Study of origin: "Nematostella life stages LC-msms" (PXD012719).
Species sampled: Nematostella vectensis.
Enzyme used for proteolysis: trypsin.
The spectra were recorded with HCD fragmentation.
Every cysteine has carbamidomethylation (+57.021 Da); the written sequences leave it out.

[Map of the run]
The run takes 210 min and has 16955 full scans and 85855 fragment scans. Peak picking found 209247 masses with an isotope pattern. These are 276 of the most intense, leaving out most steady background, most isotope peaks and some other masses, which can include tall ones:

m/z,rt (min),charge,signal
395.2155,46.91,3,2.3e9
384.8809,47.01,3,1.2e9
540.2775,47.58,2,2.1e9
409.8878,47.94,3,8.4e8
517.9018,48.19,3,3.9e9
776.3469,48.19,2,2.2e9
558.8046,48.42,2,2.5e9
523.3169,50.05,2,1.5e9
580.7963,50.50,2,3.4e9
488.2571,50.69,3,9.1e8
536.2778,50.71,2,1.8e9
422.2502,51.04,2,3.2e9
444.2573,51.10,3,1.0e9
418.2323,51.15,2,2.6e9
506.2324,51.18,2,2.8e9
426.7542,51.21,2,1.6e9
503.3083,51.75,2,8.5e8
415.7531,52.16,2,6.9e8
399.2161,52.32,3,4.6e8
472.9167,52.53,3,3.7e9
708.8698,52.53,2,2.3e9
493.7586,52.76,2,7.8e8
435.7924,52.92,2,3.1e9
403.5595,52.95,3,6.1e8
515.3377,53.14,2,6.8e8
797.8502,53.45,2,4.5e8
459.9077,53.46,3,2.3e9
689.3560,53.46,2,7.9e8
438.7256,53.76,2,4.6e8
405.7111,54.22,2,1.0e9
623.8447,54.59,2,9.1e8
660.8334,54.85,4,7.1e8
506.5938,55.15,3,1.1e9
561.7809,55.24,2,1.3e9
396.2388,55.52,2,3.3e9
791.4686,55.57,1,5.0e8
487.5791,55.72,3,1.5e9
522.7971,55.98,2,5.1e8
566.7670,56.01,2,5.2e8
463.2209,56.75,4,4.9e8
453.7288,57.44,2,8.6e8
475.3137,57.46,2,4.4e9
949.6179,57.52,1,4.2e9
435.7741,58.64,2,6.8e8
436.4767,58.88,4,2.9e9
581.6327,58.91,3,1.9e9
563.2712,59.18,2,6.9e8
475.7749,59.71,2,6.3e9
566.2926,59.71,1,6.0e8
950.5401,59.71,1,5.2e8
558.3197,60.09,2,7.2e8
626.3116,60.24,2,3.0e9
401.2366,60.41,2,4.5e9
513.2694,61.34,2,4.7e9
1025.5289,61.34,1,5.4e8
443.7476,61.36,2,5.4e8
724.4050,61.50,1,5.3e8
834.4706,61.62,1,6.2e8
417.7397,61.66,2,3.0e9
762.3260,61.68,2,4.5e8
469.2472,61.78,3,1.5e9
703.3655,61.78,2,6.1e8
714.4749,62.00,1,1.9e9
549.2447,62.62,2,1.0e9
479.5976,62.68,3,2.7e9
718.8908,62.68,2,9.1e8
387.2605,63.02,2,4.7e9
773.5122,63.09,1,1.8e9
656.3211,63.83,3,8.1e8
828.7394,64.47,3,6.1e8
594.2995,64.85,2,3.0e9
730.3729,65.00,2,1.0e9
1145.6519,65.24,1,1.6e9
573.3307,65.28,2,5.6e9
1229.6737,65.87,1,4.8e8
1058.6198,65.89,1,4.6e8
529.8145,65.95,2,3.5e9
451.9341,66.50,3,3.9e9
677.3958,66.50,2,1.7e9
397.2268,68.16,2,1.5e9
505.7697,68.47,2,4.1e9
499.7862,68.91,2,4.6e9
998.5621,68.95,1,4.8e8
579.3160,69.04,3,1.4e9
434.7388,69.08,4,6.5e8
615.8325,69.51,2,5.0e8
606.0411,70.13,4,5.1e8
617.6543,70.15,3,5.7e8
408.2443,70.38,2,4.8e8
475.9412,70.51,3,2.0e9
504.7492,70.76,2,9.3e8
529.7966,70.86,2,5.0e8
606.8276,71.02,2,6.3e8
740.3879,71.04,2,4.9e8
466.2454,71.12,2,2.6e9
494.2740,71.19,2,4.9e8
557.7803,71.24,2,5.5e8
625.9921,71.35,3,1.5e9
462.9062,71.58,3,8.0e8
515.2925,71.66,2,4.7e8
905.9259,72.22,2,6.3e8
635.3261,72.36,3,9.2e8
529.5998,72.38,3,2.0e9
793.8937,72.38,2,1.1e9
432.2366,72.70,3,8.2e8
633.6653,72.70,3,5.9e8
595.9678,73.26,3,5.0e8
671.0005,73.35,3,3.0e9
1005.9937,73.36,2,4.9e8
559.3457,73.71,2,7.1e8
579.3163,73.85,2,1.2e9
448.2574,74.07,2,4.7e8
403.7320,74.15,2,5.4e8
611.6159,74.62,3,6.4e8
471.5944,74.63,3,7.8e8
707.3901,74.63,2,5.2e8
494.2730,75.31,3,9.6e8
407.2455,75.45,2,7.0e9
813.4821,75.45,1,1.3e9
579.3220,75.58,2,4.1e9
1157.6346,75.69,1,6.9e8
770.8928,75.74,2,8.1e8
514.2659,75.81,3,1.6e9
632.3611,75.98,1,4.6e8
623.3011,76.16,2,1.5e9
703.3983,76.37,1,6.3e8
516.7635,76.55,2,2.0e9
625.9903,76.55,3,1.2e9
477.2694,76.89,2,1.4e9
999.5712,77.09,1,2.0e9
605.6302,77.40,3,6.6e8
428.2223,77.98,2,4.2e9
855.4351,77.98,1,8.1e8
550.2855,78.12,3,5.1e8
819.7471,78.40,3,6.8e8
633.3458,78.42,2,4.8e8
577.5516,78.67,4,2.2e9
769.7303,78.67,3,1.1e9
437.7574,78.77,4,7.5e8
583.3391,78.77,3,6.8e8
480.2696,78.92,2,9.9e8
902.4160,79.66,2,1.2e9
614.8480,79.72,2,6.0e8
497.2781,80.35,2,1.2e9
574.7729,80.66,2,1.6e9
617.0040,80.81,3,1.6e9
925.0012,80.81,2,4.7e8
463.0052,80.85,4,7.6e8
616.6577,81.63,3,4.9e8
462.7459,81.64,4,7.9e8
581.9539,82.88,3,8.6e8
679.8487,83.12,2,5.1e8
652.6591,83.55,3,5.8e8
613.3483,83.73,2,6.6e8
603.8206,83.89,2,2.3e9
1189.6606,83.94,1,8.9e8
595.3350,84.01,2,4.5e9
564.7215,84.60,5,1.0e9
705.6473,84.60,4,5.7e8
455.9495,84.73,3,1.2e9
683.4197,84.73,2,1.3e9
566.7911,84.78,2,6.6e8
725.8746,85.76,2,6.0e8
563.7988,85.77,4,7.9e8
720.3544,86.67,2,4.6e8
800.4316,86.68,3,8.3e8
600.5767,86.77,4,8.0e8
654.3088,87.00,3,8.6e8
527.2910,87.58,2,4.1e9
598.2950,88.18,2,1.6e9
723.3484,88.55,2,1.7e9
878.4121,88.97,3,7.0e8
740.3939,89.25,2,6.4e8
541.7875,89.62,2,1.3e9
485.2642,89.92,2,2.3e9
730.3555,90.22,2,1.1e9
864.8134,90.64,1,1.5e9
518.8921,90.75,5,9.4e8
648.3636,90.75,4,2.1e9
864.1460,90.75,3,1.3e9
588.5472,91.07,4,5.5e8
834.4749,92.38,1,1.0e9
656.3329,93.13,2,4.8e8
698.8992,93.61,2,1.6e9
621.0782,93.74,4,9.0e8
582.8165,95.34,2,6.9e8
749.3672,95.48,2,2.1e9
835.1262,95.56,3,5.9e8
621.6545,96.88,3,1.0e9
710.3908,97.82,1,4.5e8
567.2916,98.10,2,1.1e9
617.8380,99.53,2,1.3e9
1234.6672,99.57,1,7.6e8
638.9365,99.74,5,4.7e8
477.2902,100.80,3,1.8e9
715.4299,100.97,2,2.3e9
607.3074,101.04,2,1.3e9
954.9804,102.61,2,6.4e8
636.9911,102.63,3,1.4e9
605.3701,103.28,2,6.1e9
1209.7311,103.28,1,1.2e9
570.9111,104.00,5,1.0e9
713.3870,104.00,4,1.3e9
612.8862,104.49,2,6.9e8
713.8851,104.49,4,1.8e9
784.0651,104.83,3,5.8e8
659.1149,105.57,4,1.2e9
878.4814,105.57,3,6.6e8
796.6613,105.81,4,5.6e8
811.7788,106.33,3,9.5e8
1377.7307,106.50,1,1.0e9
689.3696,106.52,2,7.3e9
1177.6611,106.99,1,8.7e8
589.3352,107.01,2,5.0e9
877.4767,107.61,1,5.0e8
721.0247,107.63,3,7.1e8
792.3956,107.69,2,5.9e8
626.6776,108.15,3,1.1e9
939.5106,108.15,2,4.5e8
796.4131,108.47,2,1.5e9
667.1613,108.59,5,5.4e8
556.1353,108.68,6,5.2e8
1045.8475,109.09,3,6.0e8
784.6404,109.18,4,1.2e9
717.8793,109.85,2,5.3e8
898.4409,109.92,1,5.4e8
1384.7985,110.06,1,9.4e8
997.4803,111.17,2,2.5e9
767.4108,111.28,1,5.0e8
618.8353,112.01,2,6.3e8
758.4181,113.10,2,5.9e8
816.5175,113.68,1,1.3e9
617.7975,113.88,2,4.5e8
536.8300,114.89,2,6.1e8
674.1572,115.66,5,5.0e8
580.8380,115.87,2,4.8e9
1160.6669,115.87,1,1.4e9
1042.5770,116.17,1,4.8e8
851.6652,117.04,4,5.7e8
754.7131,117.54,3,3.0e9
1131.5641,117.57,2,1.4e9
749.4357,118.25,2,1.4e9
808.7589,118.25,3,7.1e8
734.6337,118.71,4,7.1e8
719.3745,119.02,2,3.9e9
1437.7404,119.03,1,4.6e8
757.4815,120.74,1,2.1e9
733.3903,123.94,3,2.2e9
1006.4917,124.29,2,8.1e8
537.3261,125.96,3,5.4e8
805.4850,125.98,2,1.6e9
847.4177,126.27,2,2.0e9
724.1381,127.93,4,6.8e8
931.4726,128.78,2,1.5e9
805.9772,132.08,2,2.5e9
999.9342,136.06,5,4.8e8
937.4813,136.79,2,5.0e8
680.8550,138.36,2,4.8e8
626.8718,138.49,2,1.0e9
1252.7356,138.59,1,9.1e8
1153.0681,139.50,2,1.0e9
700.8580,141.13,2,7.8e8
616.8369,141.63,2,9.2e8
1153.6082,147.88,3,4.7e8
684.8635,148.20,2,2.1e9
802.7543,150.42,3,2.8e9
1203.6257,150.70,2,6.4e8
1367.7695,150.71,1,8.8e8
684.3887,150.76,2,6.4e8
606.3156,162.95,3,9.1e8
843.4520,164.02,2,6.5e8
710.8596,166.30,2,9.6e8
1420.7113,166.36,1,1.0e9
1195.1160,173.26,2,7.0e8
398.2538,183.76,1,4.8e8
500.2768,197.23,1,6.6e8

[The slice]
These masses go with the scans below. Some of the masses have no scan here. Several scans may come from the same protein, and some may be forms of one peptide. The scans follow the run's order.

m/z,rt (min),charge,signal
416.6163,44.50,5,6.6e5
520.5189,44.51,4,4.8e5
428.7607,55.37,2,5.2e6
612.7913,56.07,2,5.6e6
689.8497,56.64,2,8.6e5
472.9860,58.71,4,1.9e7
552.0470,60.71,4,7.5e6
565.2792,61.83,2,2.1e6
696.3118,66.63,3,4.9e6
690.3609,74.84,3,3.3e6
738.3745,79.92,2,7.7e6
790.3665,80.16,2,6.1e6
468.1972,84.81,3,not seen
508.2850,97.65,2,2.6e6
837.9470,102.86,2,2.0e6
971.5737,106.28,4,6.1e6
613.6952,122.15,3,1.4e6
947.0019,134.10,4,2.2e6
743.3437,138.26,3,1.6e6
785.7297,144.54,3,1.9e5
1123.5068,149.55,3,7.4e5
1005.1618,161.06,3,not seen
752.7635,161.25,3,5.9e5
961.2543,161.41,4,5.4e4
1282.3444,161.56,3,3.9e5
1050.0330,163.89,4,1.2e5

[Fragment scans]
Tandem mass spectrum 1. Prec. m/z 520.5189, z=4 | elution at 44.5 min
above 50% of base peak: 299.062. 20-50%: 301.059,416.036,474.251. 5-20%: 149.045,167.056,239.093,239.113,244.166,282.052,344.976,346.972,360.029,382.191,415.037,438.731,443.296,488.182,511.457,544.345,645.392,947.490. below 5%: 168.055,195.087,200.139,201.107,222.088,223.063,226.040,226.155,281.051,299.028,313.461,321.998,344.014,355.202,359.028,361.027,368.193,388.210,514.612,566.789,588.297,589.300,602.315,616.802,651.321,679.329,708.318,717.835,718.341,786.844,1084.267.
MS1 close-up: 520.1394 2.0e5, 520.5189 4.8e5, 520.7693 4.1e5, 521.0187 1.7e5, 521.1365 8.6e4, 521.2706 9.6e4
Possible peptides:
1) THLHHHLAPMGSDTTAKPK: almost certain, 99%
Source protein: Sulfotransferase domain-containing protein (NEMVEDRAFT_v1g106239, A7S681)
Marked peaks: 474.251 -> b8++; 544.345 -> y5+; 244.166 -> y2+; 239.113 -> b2+; 443.296 -> y4+; 438.731 -> b7++; 382.191 -> b6++; 947.490 -> b8+; 645.392 -> y6+; 488.182 -> PMGSD internal; 718.341 -> b13++ M+1; 566.789 -> y11++; 616.802 -> b11++; 651.321 -> b12-H2O++; 226.155 -> y2-H2O+; 717.835 -> b13++; 588.297 -> b10++; 388.210 -> HLH internal

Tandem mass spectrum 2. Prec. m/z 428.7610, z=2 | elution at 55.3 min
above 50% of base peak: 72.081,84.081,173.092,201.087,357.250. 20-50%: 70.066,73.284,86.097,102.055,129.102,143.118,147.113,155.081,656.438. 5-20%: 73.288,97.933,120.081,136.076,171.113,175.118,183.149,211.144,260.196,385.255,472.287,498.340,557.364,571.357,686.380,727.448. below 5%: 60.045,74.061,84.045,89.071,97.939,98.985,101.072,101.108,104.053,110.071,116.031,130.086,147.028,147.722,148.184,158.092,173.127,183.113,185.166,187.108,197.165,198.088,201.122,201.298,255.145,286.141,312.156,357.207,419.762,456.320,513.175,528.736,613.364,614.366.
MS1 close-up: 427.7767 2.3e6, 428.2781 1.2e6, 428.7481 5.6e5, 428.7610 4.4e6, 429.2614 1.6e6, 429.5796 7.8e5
Possible peptides:
1) AEVTVPIK: almost certain, 99%
Source protein: K Homology domain-containing protein (NEMVEDRAFT_v1g247556, A7SUX0)
Marked peaks: 357.250 -> y3+; 173.092 -> a2+; 201.087 -> b2+; 72.081 -> immonium V; 84.081 -> immonium K-NH3; 86.097 -> immonium L/I; 129.102 -> y1-H2O+; 147.113 -> y1+; 656.438 -> y6+; 102.055 -> immonium E; 70.066 -> immonium P; 557.364 -> y5+; 211.144 -> PI internal; 183.149 -> PI-CO internal; 260.196 -> y2+; 183.113 -> VT-H2O internal; 130.086 -> y1-NH3+; 101.108 -> immonium K; 84.045 -> immonium E-H2O; 201.122 -> VT internal; 456.320 -> y4+; 173.127 -> VT-CO internal; 74.061 -> immonium T

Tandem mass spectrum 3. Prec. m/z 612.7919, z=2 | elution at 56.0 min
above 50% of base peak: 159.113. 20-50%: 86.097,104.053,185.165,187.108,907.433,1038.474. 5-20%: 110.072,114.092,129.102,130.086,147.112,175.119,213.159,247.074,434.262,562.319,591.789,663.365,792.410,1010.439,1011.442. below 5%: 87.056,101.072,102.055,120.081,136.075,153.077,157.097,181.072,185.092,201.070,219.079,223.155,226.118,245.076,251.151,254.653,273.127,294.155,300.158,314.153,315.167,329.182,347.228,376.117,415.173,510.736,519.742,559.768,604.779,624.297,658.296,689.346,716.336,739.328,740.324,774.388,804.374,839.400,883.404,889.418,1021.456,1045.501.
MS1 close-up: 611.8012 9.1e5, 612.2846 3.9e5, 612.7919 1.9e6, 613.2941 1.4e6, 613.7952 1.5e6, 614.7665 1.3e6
Possible peptides:
1) SVMDETGASSIK: almost certain, 99%
Source protein: K Homology domain-containing protein (NEMVEDRAFT_v1g247556, A7SUX0)
Marked peaks: 159.113 -> a2+; 187.108 -> b2+; 1038.474 -> y10+; 907.433 -> y9+; 104.053 -> immonium M; 86.097 -> immonium L/I; 663.365 -> y7+; 792.410 -> y8+; 247.074 -> MD internal; 562.319 -> y6+; 129.102 -> y1-H2O+; 147.112 -> y1+; 434.262 -> y4+; 130.086 -> y1-NH3+; 347.228 -> y3+; 774.388 -> y8-H2O+; 102.055 -> immonium E; 889.418 -> y9-H2O+; 219.079 -> MD-CO internal; 245.076 -> DE internal; 376.117 -> MDE internal; 519.742 -> y10++; 510.736 -> y10-H2O++; 1021.456 -> y10-NH3+

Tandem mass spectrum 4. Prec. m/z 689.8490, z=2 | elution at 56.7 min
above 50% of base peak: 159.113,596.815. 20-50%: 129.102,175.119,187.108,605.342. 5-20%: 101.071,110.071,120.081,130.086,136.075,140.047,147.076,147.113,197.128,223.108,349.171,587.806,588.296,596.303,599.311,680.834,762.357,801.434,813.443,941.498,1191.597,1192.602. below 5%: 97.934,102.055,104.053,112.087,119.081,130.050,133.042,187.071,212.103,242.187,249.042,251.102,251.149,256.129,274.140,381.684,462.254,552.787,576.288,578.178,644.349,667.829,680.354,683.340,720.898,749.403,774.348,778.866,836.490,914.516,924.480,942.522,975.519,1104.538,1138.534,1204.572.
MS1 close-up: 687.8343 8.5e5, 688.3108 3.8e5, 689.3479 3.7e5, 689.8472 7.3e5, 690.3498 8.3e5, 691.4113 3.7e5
Possible peptides:
1) SVSYQTIHLSDK as its M+1 isotope: highly likely, 90%
Source protein: BIG2 domain-containing protein (NEMVEDRAFT_v1g243793, A7S9N9)
Marked peaks: 159.113 -> a2+; 129.102 -> y1-H2O+; 187.108 -> b2+; 136.075 -> immonium Y; 813.443 -> y7+; 110.071 -> immonium H; 599.311 -> y5+; 680.834 -> parent-NH3++; 1192.602 -> y10+ M+1; 1191.597 -> y10+; 349.171 -> y3+; 147.113 -> y1+; 596.303 -> y10++; 101.071 -> immonium Q; 762.357 -> b7-NH3+; 941.498 -> y8+; 130.086 -> y1-NH3+; 462.254 -> y4+; 552.787 -> y9++; 256.129 -> b3-H2O+; 680.354 -> parent-H2O++; 274.140 -> b3+; 924.480 -> y8-NH3+

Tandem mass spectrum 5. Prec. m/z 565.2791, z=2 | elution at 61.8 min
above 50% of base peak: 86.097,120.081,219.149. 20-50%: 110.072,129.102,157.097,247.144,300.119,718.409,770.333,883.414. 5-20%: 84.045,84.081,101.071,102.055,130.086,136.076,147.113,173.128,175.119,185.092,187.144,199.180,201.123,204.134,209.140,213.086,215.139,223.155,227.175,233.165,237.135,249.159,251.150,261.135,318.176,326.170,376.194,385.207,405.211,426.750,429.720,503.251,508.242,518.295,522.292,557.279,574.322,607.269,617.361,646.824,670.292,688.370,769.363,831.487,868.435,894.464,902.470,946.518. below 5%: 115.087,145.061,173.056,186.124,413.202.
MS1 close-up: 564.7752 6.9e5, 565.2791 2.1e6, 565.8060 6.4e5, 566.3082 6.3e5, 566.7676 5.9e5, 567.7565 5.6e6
Possible peptides:
1) FVIYSDNSGK: almost certain, 99%
Source protein: Uncharacterized protein (NEMVEDRAFT_v1g105041, A7S559)
Marked peaks: 86.097 -> immonium L/I; 219.149 -> a2+; 120.081 -> immonium F; 247.144 -> b2+; 129.102 -> y1-H2O+; 770.333 -> y7+; 883.414 -> y8+; 204.134 -> y2+; 136.076 -> immonium Y; 607.269 -> y6+; 84.081 -> immonium K-NH3; 147.113 -> y1+; 130.086 -> y1-NH3+; 405.211 -> y4+; 145.061 -> SG internal; 186.124 -> y2-H2O+

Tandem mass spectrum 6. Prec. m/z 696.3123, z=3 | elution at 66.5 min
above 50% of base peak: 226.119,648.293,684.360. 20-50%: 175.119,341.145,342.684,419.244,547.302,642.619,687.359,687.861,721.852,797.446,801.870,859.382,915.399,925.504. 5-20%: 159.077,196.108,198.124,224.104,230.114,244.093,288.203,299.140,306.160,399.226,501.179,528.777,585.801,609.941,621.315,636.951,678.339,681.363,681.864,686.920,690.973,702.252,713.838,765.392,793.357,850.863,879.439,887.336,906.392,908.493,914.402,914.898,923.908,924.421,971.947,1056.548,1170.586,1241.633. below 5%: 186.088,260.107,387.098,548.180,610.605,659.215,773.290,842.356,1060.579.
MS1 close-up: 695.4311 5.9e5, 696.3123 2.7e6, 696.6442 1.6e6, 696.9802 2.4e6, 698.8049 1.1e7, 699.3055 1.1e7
Possible peptides:
1) GSPQDCSNANMQIHQLMR: almost certain, 99%
Source protein: K Homology domain-containing protein (NEMVEDRAFT_v1g247556, A7SUX0)
Marked peaks: 648.293 -> y16+++; 684.360 -> y5+; 226.119 -> PQ internal; 859.382 -> y14++; 797.446 -> y6+; 547.302 -> y4+; 175.119 -> y1+; 925.504 -> y7+; 341.145 -> PQD internal; 342.684 -> y5++; 419.244 -> y3+; 801.870 -> y13++; 721.852 -> y12++; 915.399 -> y15-NH3++ M+1; 1170.586 -> y9+; 1056.548 -> y8+; 306.160 -> y2+; 850.863 -> y14-NH3++; 914.898 -> y15-NH3++; 198.124 -> PQ-CO internal; 678.339 -> y11++; 244.093 -> QD internal; 585.801 -> y9++; 501.179 -> PQDC internal; 621.315 -> y10++; 1241.633 -> y10+; 399.226 -> y6++; 528.777 -> y8++; 224.104 -> b3-H2O+; 793.357 -> y13-NH3++; 971.947 -> y16++; 702.252 -> PQDCSN internal; 914.402 -> y15-H2O++; 260.107 -> MQ internal; 186.088 -> NA internal

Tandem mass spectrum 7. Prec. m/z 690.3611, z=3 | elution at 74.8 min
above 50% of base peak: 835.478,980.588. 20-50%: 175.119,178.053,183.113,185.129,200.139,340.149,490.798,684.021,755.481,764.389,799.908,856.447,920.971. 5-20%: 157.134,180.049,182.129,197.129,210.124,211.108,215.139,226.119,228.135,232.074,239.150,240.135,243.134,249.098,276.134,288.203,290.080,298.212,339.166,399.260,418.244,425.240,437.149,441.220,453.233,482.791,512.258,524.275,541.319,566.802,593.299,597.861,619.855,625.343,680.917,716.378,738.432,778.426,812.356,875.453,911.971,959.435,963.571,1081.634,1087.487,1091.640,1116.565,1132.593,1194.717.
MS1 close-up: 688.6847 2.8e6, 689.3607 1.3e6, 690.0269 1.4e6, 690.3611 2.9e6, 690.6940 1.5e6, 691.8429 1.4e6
Possible peptides:
1) QVELACEFQKPLLAHER as its M+1 isotope: almost certain, 99%
Source protein: Deoxyribonuclease TATDN1 (NEMVEDRAFT_v1g207596, A7S6K3)
Marked peaks: 835.478 -> y7+; 799.908 -> y13++; 684.021 -> parent-H2O+++; 920.971 -> y15++; 200.139 -> a2+; 764.389 -> y12++; 856.447 -> y14++; 175.119 -> y1+; 340.149 -> b3-NH3+; 185.129 -> LA internal; 512.258 -> y4+; 418.244 -> y7++; 963.571 -> y8+; 215.139 -> EL-CO internal; 298.212 -> LLA internal; 812.356 -> b7-H2O+; 211.108 -> b2-NH3+; 157.134 -> LA-CO internal; 228.135 -> b2+; 625.343 -> y5+; 339.166 -> b3-H2O+; 738.432 -> y6+; 1087.487 -> b9-H2O+; 1091.640 -> y9+; 210.124 -> b2-H2O+; 453.233 -> b4-NH3+; 911.971 -> y15-H2O++; 619.855 -> y10++; 441.220 -> y3+; 959.435 -> b8-H2O+; 290.080 -> CE internal; 232.074 -> AC internal; 243.134 -> EL internal; 524.275 -> b5-NH3+; 437.149 -> CEF internal; 276.134 -> FQ internal

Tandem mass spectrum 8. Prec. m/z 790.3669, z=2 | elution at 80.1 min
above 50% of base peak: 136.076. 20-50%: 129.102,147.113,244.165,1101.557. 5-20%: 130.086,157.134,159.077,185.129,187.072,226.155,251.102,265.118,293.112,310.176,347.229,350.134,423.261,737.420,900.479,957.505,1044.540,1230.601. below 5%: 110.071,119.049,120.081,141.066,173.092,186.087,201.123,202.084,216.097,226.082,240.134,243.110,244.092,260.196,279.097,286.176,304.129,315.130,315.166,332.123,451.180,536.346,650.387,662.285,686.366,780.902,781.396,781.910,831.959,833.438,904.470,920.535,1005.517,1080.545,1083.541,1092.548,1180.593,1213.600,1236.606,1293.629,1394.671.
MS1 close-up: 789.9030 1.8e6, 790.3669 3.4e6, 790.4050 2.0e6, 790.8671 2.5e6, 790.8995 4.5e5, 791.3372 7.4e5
Possible peptides:
1) ADYEISHDQSSTVK: highly likely, 90%
Source protein: GOLD domain-containing protein (NEMVEDRAFT_v1g242897, A7S4Z4)
Marked peaks: 136.076 -> immonium Y; 1101.557 -> y10+; 129.102 -> y1-H2O+; 147.113 -> y1+; 293.112 -> YE internal; 350.134 -> b3+; 265.118 -> YE-CO internal; 130.086 -> y1-NH3+; 1230.601 -> y11+; 159.077 -> a2+; 187.072 -> b2+; 347.229 -> y3+; 251.102 -> DY-CO internal; 216.097 -> QS internal; 279.097 -> DY internal; 244.092 -> DQ internal; 1083.541 -> y10-H2O+; 201.123 -> IS internal; 110.071 -> immonium H; 332.123 -> b3-H2O+

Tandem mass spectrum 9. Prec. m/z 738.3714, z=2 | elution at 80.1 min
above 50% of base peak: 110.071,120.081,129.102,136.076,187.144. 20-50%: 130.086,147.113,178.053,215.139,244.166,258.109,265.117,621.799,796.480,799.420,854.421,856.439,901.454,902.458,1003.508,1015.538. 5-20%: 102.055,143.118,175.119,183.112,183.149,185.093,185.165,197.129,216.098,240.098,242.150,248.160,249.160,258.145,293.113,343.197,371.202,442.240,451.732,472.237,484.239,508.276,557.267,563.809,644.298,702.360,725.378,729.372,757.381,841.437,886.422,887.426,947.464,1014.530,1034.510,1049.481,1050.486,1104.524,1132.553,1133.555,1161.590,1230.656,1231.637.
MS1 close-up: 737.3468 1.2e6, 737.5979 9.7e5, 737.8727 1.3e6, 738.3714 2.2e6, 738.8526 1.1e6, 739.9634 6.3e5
Possible peptides:
1) TIQEFGPPLEDTK as its M+1 isotope: highly likely, 90%
Source protein: L antigen family member 3 (NEMVEDRAFT_v1g159738, A7RKC2)
Marked peaks: 120.081 -> immonium F; 187.144 -> a2+; 129.102 -> y1-H2O+; 799.420 -> y7+; 147.113 -> y1+; 856.439 -> y8+; 215.139 -> b2+; 1003.508 -> y9+; 130.086 -> y1-NH3+; 621.799 -> y11-H2O++; 343.197 -> b3+; 1133.555 -> y10+ M+1; 702.360 -> y6+; 1132.553 -> y10+; 248.160 -> y2+; 102.055 -> immonium E; 472.237 -> b4+; 197.129 -> b2-H2O+

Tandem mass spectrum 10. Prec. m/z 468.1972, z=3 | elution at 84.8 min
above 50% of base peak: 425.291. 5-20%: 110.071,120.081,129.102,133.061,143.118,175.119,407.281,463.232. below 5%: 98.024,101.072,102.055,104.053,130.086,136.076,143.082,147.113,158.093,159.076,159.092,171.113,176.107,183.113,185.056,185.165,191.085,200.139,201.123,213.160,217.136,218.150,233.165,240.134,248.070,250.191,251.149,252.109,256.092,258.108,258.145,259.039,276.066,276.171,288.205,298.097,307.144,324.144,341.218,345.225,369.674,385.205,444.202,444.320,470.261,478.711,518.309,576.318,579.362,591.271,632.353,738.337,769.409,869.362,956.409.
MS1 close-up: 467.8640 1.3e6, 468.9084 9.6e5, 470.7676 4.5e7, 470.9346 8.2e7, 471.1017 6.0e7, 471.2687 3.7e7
Possible peptides:
1) DCAVSMFFHCK as its M+1 isotope: almost certain, 98%
Source protein: Sulfotransferase domain-containing protein (NEMVEDRAFT_v1g106239, A7S681)
Marked peaks: 120.081 -> immonium F; 129.102 -> y1-H2O+; 110.071 -> immonium H; 104.053 -> immonium M; 738.337 -> y5+; 956.409 -> y7+; 307.144 -> y2+; 147.113 -> y1+; 444.202 -> y3+; 276.066 -> b2+; 591.271 -> y4+; 130.086 -> y1-NH3+; 478.711 -> y7++; 240.134 -> AVS-H2O internal; 248.070 -> a2+; 258.145 -> AVS internal; 369.674 -> y5++

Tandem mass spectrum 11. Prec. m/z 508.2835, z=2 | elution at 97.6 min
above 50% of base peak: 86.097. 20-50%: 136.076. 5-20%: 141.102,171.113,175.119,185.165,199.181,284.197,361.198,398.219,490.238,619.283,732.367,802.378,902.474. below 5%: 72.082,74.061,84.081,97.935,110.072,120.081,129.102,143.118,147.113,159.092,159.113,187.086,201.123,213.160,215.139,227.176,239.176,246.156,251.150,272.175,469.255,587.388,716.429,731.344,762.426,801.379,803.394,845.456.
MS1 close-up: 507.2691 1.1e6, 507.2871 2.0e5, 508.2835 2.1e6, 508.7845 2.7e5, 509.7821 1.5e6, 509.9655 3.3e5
Possible peptides:
1) LGLLEEWR: almost certain, 99%
Source protein: Uncharacterized protein (NEMVEDRAFT_v1g105041, A7S559)
Marked peaks: 86.097 -> immonium L/I; 619.283 -> y4+; 732.367 -> y5+; 284.197 -> b3+; 361.198 -> y2+; 902.474 -> y7+; 171.113 -> b2+; 199.181 -> LL-CO internal; 490.238 -> y3+; 175.119 -> y1+; 143.118 -> a2+; 227.176 -> LL internal; 845.456 -> y6+; 159.092 -> immonium W

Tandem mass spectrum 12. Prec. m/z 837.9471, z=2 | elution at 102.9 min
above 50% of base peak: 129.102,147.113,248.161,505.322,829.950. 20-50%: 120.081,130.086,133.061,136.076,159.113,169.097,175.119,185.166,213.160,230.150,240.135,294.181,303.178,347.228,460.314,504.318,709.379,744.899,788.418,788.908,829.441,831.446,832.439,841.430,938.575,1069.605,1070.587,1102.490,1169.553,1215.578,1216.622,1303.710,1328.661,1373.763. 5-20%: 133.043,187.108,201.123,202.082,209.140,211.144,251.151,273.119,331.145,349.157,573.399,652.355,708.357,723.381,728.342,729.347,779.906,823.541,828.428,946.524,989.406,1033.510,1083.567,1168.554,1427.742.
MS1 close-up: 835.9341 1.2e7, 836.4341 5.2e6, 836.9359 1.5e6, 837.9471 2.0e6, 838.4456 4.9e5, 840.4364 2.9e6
Possible peptides:
1) VSANSFMDHLILVTK: almost certain, 99%
Source protein: L antigen family member 3 (NEMVEDRAFT_v1g159738, A7RKC2)
Marked peaks: 248.161 -> y2+; 129.102 -> y1-H2O+; 147.113 -> y1+; 120.081 -> immonium F; 460.314 -> y4+; 130.086 -> y1-NH3+; 829.441 -> parent-NH3++; 1069.605 -> y9+; 347.228 -> y3+; 1328.661 -> b12+; 709.379 -> y12++; 1303.710 -> y11+; 1215.578 -> b11+; 744.899 -> y13++; 169.097 -> b2-H2O+; 240.135 -> b3-H2O+; 185.166 -> LV-CO internal; 213.160 -> LV internal; 159.113 -> a2+; 788.418 -> y14++; 938.575 -> y8+; 1102.490 -> b10+; 230.150 -> a3+; 187.108 -> b2+; 573.399 -> y5+; 1427.742 -> b13+; 823.541 -> y7+; 201.123 -> VT internal; 251.151 -> HL internal; 779.906 -> y14-NH3++; 652.355 -> y11++; 989.406 -> b9+; 273.119 -> SAN internal; 202.082 -> NS internal

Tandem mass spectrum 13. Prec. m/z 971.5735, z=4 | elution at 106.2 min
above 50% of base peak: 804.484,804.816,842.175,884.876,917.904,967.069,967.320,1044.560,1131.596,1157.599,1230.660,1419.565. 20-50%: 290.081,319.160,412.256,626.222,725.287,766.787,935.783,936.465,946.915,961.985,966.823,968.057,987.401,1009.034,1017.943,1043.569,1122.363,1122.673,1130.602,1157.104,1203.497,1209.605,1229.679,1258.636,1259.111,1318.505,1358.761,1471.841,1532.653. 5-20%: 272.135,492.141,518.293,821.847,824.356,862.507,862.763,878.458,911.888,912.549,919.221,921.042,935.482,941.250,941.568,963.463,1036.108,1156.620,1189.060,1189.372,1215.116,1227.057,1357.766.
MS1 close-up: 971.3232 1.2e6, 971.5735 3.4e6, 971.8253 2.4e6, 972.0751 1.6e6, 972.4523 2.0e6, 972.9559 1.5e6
Possible peptides: not identified
Several fragments fit a peptide of similar m/z: IGIQLTDSEYVVCCMR (2+), giving 412.256 -> b4+; 626.222 -> y4+; 725.287 -> y5+; 824.356 -> y6+; 1203.497 -> y9+; 1419.565 -> y11+; 1532.653 -> y12+

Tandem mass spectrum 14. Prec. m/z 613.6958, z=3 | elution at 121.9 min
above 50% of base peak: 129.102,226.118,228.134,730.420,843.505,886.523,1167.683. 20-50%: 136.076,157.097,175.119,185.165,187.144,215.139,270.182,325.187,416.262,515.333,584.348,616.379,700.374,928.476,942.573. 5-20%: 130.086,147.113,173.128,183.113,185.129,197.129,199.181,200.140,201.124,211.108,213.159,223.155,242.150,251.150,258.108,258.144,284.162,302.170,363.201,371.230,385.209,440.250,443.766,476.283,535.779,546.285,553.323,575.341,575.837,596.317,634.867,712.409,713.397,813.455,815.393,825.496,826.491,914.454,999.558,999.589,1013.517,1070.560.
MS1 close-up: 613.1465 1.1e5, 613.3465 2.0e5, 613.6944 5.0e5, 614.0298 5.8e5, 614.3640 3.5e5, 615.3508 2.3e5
Possible peptides:
1) GVITSLTPQVLNTVLQR: almost certain, 99%
Source protein: Constitutive coactivator of PPAR-gamma-like protein 1 homolog (NEMVEDRAFT_v1g240506, A7RT77)
Marked peaks: 129.102 -> a2+; 730.420 -> y6+; 228.134 -> QV internal; 843.505 -> y7+; 226.118 -> PQ internal; 1167.683 -> y10+; 157.097 -> b2+; 215.139 -> IT internal; 416.262 -> y3+; 175.119 -> y1+; 584.348 -> y10++; 942.573 -> y8+; 616.379 -> y5+; 325.187 -> PQV internal; 515.333 -> y4+; 187.144 -> IT-CO internal; 185.165 -> VI-CO internal; 270.182 -> b3+; 183.113 -> SL-H2O internal; 213.159 -> VI internal; 284.162 -> ITS-H2O internal; 173.128 -> SL-CO internal; 201.124 -> SL internal; 575.837 -> y10-NH3++; 713.397 -> y6-NH3+; 440.250 -> b5-H2O+; 575.341 -> y10-H2O++; 371.230 -> b4+; 302.170 -> ITS internal; 712.409 -> y6-H2O+; 197.129 -> IT-H2O internal; 242.150 -> LQ internal; 200.140 -> QV-CO internal; 634.867 -> y11++; 825.496 -> y7-H2O+

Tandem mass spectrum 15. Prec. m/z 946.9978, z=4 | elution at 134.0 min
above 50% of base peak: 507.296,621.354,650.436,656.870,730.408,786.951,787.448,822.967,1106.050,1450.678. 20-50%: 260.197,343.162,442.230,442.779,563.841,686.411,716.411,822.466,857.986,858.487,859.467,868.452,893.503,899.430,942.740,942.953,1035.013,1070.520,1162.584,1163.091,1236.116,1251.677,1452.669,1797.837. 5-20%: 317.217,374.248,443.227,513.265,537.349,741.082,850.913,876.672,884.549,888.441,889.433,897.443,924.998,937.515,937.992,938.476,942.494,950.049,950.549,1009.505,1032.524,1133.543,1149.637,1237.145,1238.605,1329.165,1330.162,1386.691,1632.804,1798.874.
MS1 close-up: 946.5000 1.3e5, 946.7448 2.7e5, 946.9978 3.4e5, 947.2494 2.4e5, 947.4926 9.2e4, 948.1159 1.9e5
Possible peptides:
1) GRPIILPHELDAFLAAALSPHISTECNPSNLMGLK as its M+2 isotope: almost certain, 99%
Source protein: Constitutive coactivator of PPAR-gamma-like protein 1 homolog (NEMVEDRAFT_v1g240506, A7RT77)
Marked peaks: 656.870 -> b12++; 621.354 -> b11++; 507.296 -> b9++; 730.408 -> b13++; 787.448 -> b14++ M+1; 650.436 -> b6+; 1450.678 -> y13+; 786.951 -> b14++; 822.967 -> b15++ M+1; 1106.050 -> y21++; 899.430 -> y16++; 1070.520 -> y20++; 442.779 -> b8++; 822.466 -> b15++; 1163.091 -> y22++ M+1; 260.197 -> y2+; 1035.013 -> y19++; 1236.116 -> y23++; 858.487 -> b16++ M+1; 893.503 -> b17++; 563.841 -> b10++; 859.467 -> y8+; 857.986 -> b16++; 1162.584 -> y22++; 942.953 -> y17++; 950.549 -> b18++ M+1; 850.913 -> y15++; 317.217 -> y3+; 1133.543 -> y10+; 1329.165 -> y25++; 374.248 -> b7++; 950.049 -> b18++; 884.549 -> b8+; 537.349 -> b5+

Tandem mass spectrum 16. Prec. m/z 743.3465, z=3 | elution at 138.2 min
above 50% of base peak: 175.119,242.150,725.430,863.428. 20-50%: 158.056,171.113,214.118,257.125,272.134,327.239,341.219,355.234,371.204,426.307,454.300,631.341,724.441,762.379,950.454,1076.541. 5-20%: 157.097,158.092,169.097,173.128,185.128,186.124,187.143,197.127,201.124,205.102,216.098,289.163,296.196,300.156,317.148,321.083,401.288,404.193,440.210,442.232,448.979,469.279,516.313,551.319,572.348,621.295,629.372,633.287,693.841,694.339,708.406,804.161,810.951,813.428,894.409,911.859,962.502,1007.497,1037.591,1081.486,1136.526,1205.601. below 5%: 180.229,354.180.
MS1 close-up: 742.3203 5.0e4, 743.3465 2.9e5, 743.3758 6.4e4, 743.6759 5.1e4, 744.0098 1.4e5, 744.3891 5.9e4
Possible peptides:
1) SAGELYECIENVTMDDILR: almost certain, 99%
Source protein: Mitochondrial-processing peptidase subunit alpha (NEMVEDRAFT_v1g11103, A7SBN5)
Marked peaks: 175.119 -> y1+; 863.428 -> y7+; 762.379 -> y6+; 631.341 -> y5+; 1076.541 -> y9+; 516.313 -> y4+; 401.288 -> y3+; 158.092 -> y1-NH3+; 300.156 -> GEL internal; 962.502 -> y8+; 440.210 -> b5-H2O+; 216.098 -> b3+; 621.295 -> b6+

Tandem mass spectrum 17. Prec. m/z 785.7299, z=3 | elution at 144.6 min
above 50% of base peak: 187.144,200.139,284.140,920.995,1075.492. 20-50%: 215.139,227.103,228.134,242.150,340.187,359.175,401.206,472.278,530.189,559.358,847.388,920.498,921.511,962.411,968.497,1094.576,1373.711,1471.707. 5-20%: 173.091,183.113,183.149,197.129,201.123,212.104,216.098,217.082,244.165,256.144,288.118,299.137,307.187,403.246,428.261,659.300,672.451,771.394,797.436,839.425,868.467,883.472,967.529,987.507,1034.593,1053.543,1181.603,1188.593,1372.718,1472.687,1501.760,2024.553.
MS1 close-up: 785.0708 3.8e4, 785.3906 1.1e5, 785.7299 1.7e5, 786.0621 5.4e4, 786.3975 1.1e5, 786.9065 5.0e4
Possible peptides:
1) NIMLSGGPLPWILDTSGYYEK as its M+1 isotope: highly likely, 90%
Source protein: BIG2 domain-containing protein (NEMVEDRAFT_v1g243793, A7S9N9)
Marked peaks: 200.139 -> a2+; 1075.492 -> y9+; 962.411 -> y8+; 1471.707 -> y12+; 228.134 -> b2+; 359.175 -> b3+; 847.388 -> y7+; 659.300 -> y5+; 299.137 -> SGGP internal; 1188.593 -> y10+; 883.472 -> b9+; 212.104 -> GGP internal

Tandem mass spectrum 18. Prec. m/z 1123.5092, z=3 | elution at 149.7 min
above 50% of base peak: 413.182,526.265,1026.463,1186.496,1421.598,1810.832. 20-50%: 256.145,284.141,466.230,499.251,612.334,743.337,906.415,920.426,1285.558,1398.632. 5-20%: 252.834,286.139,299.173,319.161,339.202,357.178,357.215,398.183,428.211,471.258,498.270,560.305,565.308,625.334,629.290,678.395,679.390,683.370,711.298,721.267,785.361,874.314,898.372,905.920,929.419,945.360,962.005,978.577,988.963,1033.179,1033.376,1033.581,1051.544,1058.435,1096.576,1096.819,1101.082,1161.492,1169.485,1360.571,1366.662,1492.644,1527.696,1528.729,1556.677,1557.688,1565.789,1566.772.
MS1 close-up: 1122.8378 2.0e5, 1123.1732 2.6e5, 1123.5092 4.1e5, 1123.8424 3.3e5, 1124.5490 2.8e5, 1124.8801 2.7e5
Possible peptides:
1) GVEAAALANDACGCPVPWELVCPWNYFDGK as its M+2 isotope: almost certain, 99%
Source protein: Constitutive coactivator of PPAR-gamma-like protein 1 homolog (NEMVEDRAFT_v1g240506, A7RT77)
Marked peaks: 1026.463 -> y8+; 1186.496 -> y9+; 413.182 -> PWE internal; 1810.832 -> y14+; 526.265 -> PWEL internal; 284.141 -> PW internal; 499.251 -> b6+; 1285.558 -> y10+; 256.145 -> PW-CO internal; 466.230 -> y4+; 906.415 -> y14++ M+1; 743.337 -> y6+; 1398.632 -> y11+; 612.334 -> b7+; 625.334 -> PWELV internal; 629.290 -> y5+; 785.361 -> PWELVC internal; 1557.688 -> b16+ M+1; 683.370 -> b8+; 905.920 -> y14++; 1556.677 -> b16+; 1527.696 -> y12+; 1169.485 -> y9-NH3+; 319.161 -> y3+; 1360.571 -> b14+; 357.178 -> b4+; 428.211 -> b5+; 929.419 -> y7+; 286.139 -> b3+; 398.183 -> PWN internal; 471.258 -> a6+; 299.173 -> LAN internal

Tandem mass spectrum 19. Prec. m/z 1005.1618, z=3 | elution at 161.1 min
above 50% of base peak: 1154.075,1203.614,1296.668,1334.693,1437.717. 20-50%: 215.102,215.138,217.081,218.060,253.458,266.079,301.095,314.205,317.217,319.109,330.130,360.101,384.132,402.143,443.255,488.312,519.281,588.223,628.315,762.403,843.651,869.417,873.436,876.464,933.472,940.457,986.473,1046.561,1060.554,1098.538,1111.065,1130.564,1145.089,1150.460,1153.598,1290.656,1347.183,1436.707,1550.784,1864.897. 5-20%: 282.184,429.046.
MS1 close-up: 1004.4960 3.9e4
Possible peptides:
1) CGTTWVSEIIWQ[+0.9840]IFNDGQIDKSDIGK as its M+2 isotope: about even, 55%
2) CGTTWVSEIIWQIFN[+0.9840]DGQIDKSDIGK as its M+2 isotope: less likely, 25%
3) CGTTWVSEIIWQIFNDGQIDKSDIGK as its M+3 isotope: less likely, 5%
The extra dalton could be deamidation or an isotope peak.
Source protein: Sulfotransferase domain-containing protein (NEMVEDRAFT_v1g106239, A7S681)
Marked peaks for the first candidate: 1437.717 -> y13+ M+1; 1203.614 -> y21++; 1154.075 -> y20++; 1296.668 -> y22++; 319.109 -> b3+; 218.060 -> b2+; 1436.707 -> y13+; 1060.554 -> y10+; 402.143 -> b4-H2O+; 1864.897 -> y16+; 1145.089 -> y20-H2O++; 443.255 -> SEII internal; 217.081 -> SE internal; 1347.183 -> y23++; 317.217 -> y3+; 588.223 -> b5-H2O+; 301.095 -> b3-H2O+; 519.281 -> y5+; 762.403 -> y7+

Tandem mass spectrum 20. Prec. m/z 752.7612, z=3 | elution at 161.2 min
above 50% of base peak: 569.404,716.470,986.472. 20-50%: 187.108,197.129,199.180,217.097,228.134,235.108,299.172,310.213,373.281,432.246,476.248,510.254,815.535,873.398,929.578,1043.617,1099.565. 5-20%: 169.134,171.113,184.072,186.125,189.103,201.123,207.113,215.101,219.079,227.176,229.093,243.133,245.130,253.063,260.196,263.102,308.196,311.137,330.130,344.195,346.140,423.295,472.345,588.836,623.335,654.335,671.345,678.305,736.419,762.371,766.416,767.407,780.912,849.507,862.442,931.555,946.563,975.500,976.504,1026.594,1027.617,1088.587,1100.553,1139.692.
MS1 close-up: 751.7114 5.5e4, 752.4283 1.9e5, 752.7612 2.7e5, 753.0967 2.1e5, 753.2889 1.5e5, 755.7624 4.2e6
Possible peptides: unassigned

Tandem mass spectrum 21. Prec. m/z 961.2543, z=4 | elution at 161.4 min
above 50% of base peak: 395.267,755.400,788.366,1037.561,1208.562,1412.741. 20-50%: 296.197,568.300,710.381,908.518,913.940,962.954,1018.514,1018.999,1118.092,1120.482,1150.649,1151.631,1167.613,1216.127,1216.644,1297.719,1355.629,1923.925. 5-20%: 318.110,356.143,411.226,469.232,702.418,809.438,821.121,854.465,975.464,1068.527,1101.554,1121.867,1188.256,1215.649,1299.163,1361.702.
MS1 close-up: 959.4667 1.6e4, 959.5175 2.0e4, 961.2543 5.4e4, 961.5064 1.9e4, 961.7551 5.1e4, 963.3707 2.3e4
Possible peptides:
1) VPISGQQVVEIFDPVVVIPEELVFPWHPQMEQR: highly likely, 90%
Source protein: BIG2 domain-containing protein (NEMVEDRAFT_v1g243793, A7S9N9)
Marked peaks: 1208.562 -> y9+; 1037.561 -> b10+; 788.366 -> y6+; 395.267 -> PVVV internal; 1412.741 -> b13+; 908.518 -> b9+; 1297.719 -> b12+; 296.197 -> PVV internal; 1018.514 -> y16++; 1355.629 -> y10+; 568.300 -> PEELV internal; 710.381 -> b7+; 1150.649 -> b11+; 809.438 -> b8+; 1215.649 -> y20++; 469.232 -> IPEE internal; 411.226 -> DPVV internal; 356.143 -> PEE internal

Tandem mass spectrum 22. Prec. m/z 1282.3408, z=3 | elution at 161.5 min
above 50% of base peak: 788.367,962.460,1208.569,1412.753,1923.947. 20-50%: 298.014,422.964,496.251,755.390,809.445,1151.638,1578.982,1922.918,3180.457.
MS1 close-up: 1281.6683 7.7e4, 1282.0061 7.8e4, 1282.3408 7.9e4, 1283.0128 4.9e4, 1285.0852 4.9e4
Possible peptides:
1) VPISGQQVVEIFDPVVVIPEELVFPWHPQMEQR as its M+3 isotope: about even, 60%
2) something else: about even, 40%
Source protein: BIG2 domain-containing protein (NEMVEDRAFT_v1g243793, A7S9N9), if the peptide is right
Marked peaks: 1208.569 -> y9+; 788.367 -> y6+; 1412.753 -> b13+; 1922.918 -> y15+; 809.445 -> b8+

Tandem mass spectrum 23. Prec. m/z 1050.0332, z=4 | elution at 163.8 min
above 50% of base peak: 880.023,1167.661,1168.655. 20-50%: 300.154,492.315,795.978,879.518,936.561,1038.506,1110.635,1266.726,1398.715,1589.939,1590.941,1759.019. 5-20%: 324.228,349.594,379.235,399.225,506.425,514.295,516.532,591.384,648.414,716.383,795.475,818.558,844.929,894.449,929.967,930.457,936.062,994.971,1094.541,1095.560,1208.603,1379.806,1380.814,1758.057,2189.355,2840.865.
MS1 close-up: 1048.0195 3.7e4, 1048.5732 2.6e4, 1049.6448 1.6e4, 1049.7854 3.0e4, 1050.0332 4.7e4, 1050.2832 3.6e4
Possible peptides:
1) DAIVYGTSSFTSGLPLAVEVLSEAVMRPQITSQEVDEQK as its M+2 isotope: about even, 60%
2) something else: about even, 40%
Source protein: Mitochondrial-processing peptidase subunit alpha (NEMVEDRAFT_v1g11103, A7SBN5), if the peptide is right
Marked peaks: 1398.715 -> y25++; 300.154 -> b3+; 1094.541 -> y19++; 1208.603 -> y21++; 399.225 -> b4+; 929.967 -> y16++; 894.449 -> y15++; 844.929 -> y14++

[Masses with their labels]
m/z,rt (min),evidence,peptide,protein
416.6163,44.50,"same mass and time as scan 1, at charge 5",THLHHHLAPMGSDTTAKPK,Sulfotransferase domain-containing protein (A7S681)
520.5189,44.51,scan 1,THLHHHLAPMGSDTTAKPK,Sulfotransferase domain-containing protein (A7S681)
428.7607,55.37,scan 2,AEVTVPIK,K Homology domain-containing protein (A7SUX0)
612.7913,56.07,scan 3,SVMDETGASSIK,K Homology domain-containing protein (A7SUX0)
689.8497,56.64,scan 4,SVSYQTIHLSDK as its M+1 isotope,BIG2 domain-containing protein (A7S9N9)
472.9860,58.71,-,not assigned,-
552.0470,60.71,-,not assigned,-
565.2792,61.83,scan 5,FVIYSDNSGK,Uncharacterized protein (A7S559)
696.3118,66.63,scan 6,GSPQDCSNANMQIHQLMR,K Homology domain-containing protein (A7SUX0)
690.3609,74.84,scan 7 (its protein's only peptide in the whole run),QVELACEFQKPLLAHER as its M+1 isotope,Deoxyribonuclease TATDN1 (A7S6K3) (rests on one peptide)
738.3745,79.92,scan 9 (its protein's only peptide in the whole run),TIQEFGPPLEDTK as its M+1 isotope,L antigen family member 3 (A7RKC2) (rests on one peptide)
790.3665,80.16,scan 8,ADYEISHDQSSTVK,GOLD domain-containing protein (A7S4Z4)
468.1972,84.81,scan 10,DCAVSMFFHCK as its M+1 isotope,Sulfotransferase domain-containing protein (A7S681)
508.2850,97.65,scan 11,LGLLEEWR,Uncharacterized protein (A7S559)
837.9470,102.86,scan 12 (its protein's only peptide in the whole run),VSANSFMDHLILVTK,L antigen family member 3 (A7RKC2) (rests on one peptide)
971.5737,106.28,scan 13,not assigned,-
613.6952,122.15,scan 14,GVITSLTPQVLNTVLQR,Constitutive coactivator of PPAR-gamma-like protein 1 homolog (A7RT77)
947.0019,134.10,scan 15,GRPIILPHELDAFLAAALSPHISTECNPSNLMGLK as its M+2 isotope,Constitutive coactivator of PPAR-gamma-like protein 1 homolog (A7RT77)
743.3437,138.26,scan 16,SAGELYECIENVTMDDILR,Mitochondrial-processing peptidase subunit alpha (A7SBN5)
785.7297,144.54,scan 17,NIMLSGGPLPWILDTSGYYEK as its M+1 isotope,BIG2 domain-containing protein (A7S9N9)
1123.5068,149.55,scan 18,GVEAAALANDACGCPVPWELVCPWNYFDGK as its M+2 isotope,Constitutive coactivator of PPAR-gamma-like protein 1 homolog (A7RT77)
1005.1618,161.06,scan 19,CGTTWVSEIIWQ[+0.9840]IFNDGQIDKSDIGK as its M+2 isotope (uncertain),Sulfotransferase domain-containing protein (A7S681)
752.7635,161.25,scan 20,not assigned,-
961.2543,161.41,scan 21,VPISGQQVVEIFDPVVVIPEELVFPWHPQMEQR,BIG2 domain-containing protein (A7S9N9)
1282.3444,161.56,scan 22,VPISGQQVVEIFDPVVVIPEELVFPWHPQMEQR as its M+3 isotope (uncertain),"BIG2 domain-containing protein (A7S9N9), if the peptide is right"
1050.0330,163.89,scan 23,DAIVYGTSSFTSGLPLAVEVLSEAVMRPQITSQEVDEQK as its M+2 isotope (uncertain),"Mitochondrial-processing peptidase subunit alpha (A7SBN5), if the peptide is right"

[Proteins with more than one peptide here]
- Scans 1, 10 and 19: 3 peptides of Sulfotransferase domain-containing protein (NEMVEDRAFT_v1g106239, A7S681). These scans cover residues 27-52, 91-109 and 119-129 of its 281 residues.
- Scans 2, 3 and 6: 3 peptides of K Homology domain-containing protein (NEMVEDRAFT_v1g247556, A7SUX0). These scans cover residues 129-146, 182-193 and 408-415 of its 853 residues.
- Scans 4, 17 and 21: 3 peptides of BIG2 domain-containing protein (NEMVEDRAFT_v1g243793, A7S9N9). These scans cover residues 122-154, 352-372 and 539-550 of its 1623 residues. Scan 22 may belong here too.
- Scans 5 and 11: 2 peptides of Uncharacterized protein (NEMVEDRAFT_v1g105041, A7S559). These scans cover residues 257-266 and 283-290 of its 341 residues.
- Scans 9 and 12: 2 peptides of L antigen family member 3 (NEMVEDRAFT_v1g159738, A7RKC2). These scans cover residues 66-93 of its 95 residues.
- Scans 14, 15 and 18: 3 peptides of Constitutive coactivator of PPAR-gamma-like protein 1 homolog (NEMVEDRAFT_v1g240506, A7RT77). These scans cover residues 503-519, 676-710 and 728-757 of its 1089 residues.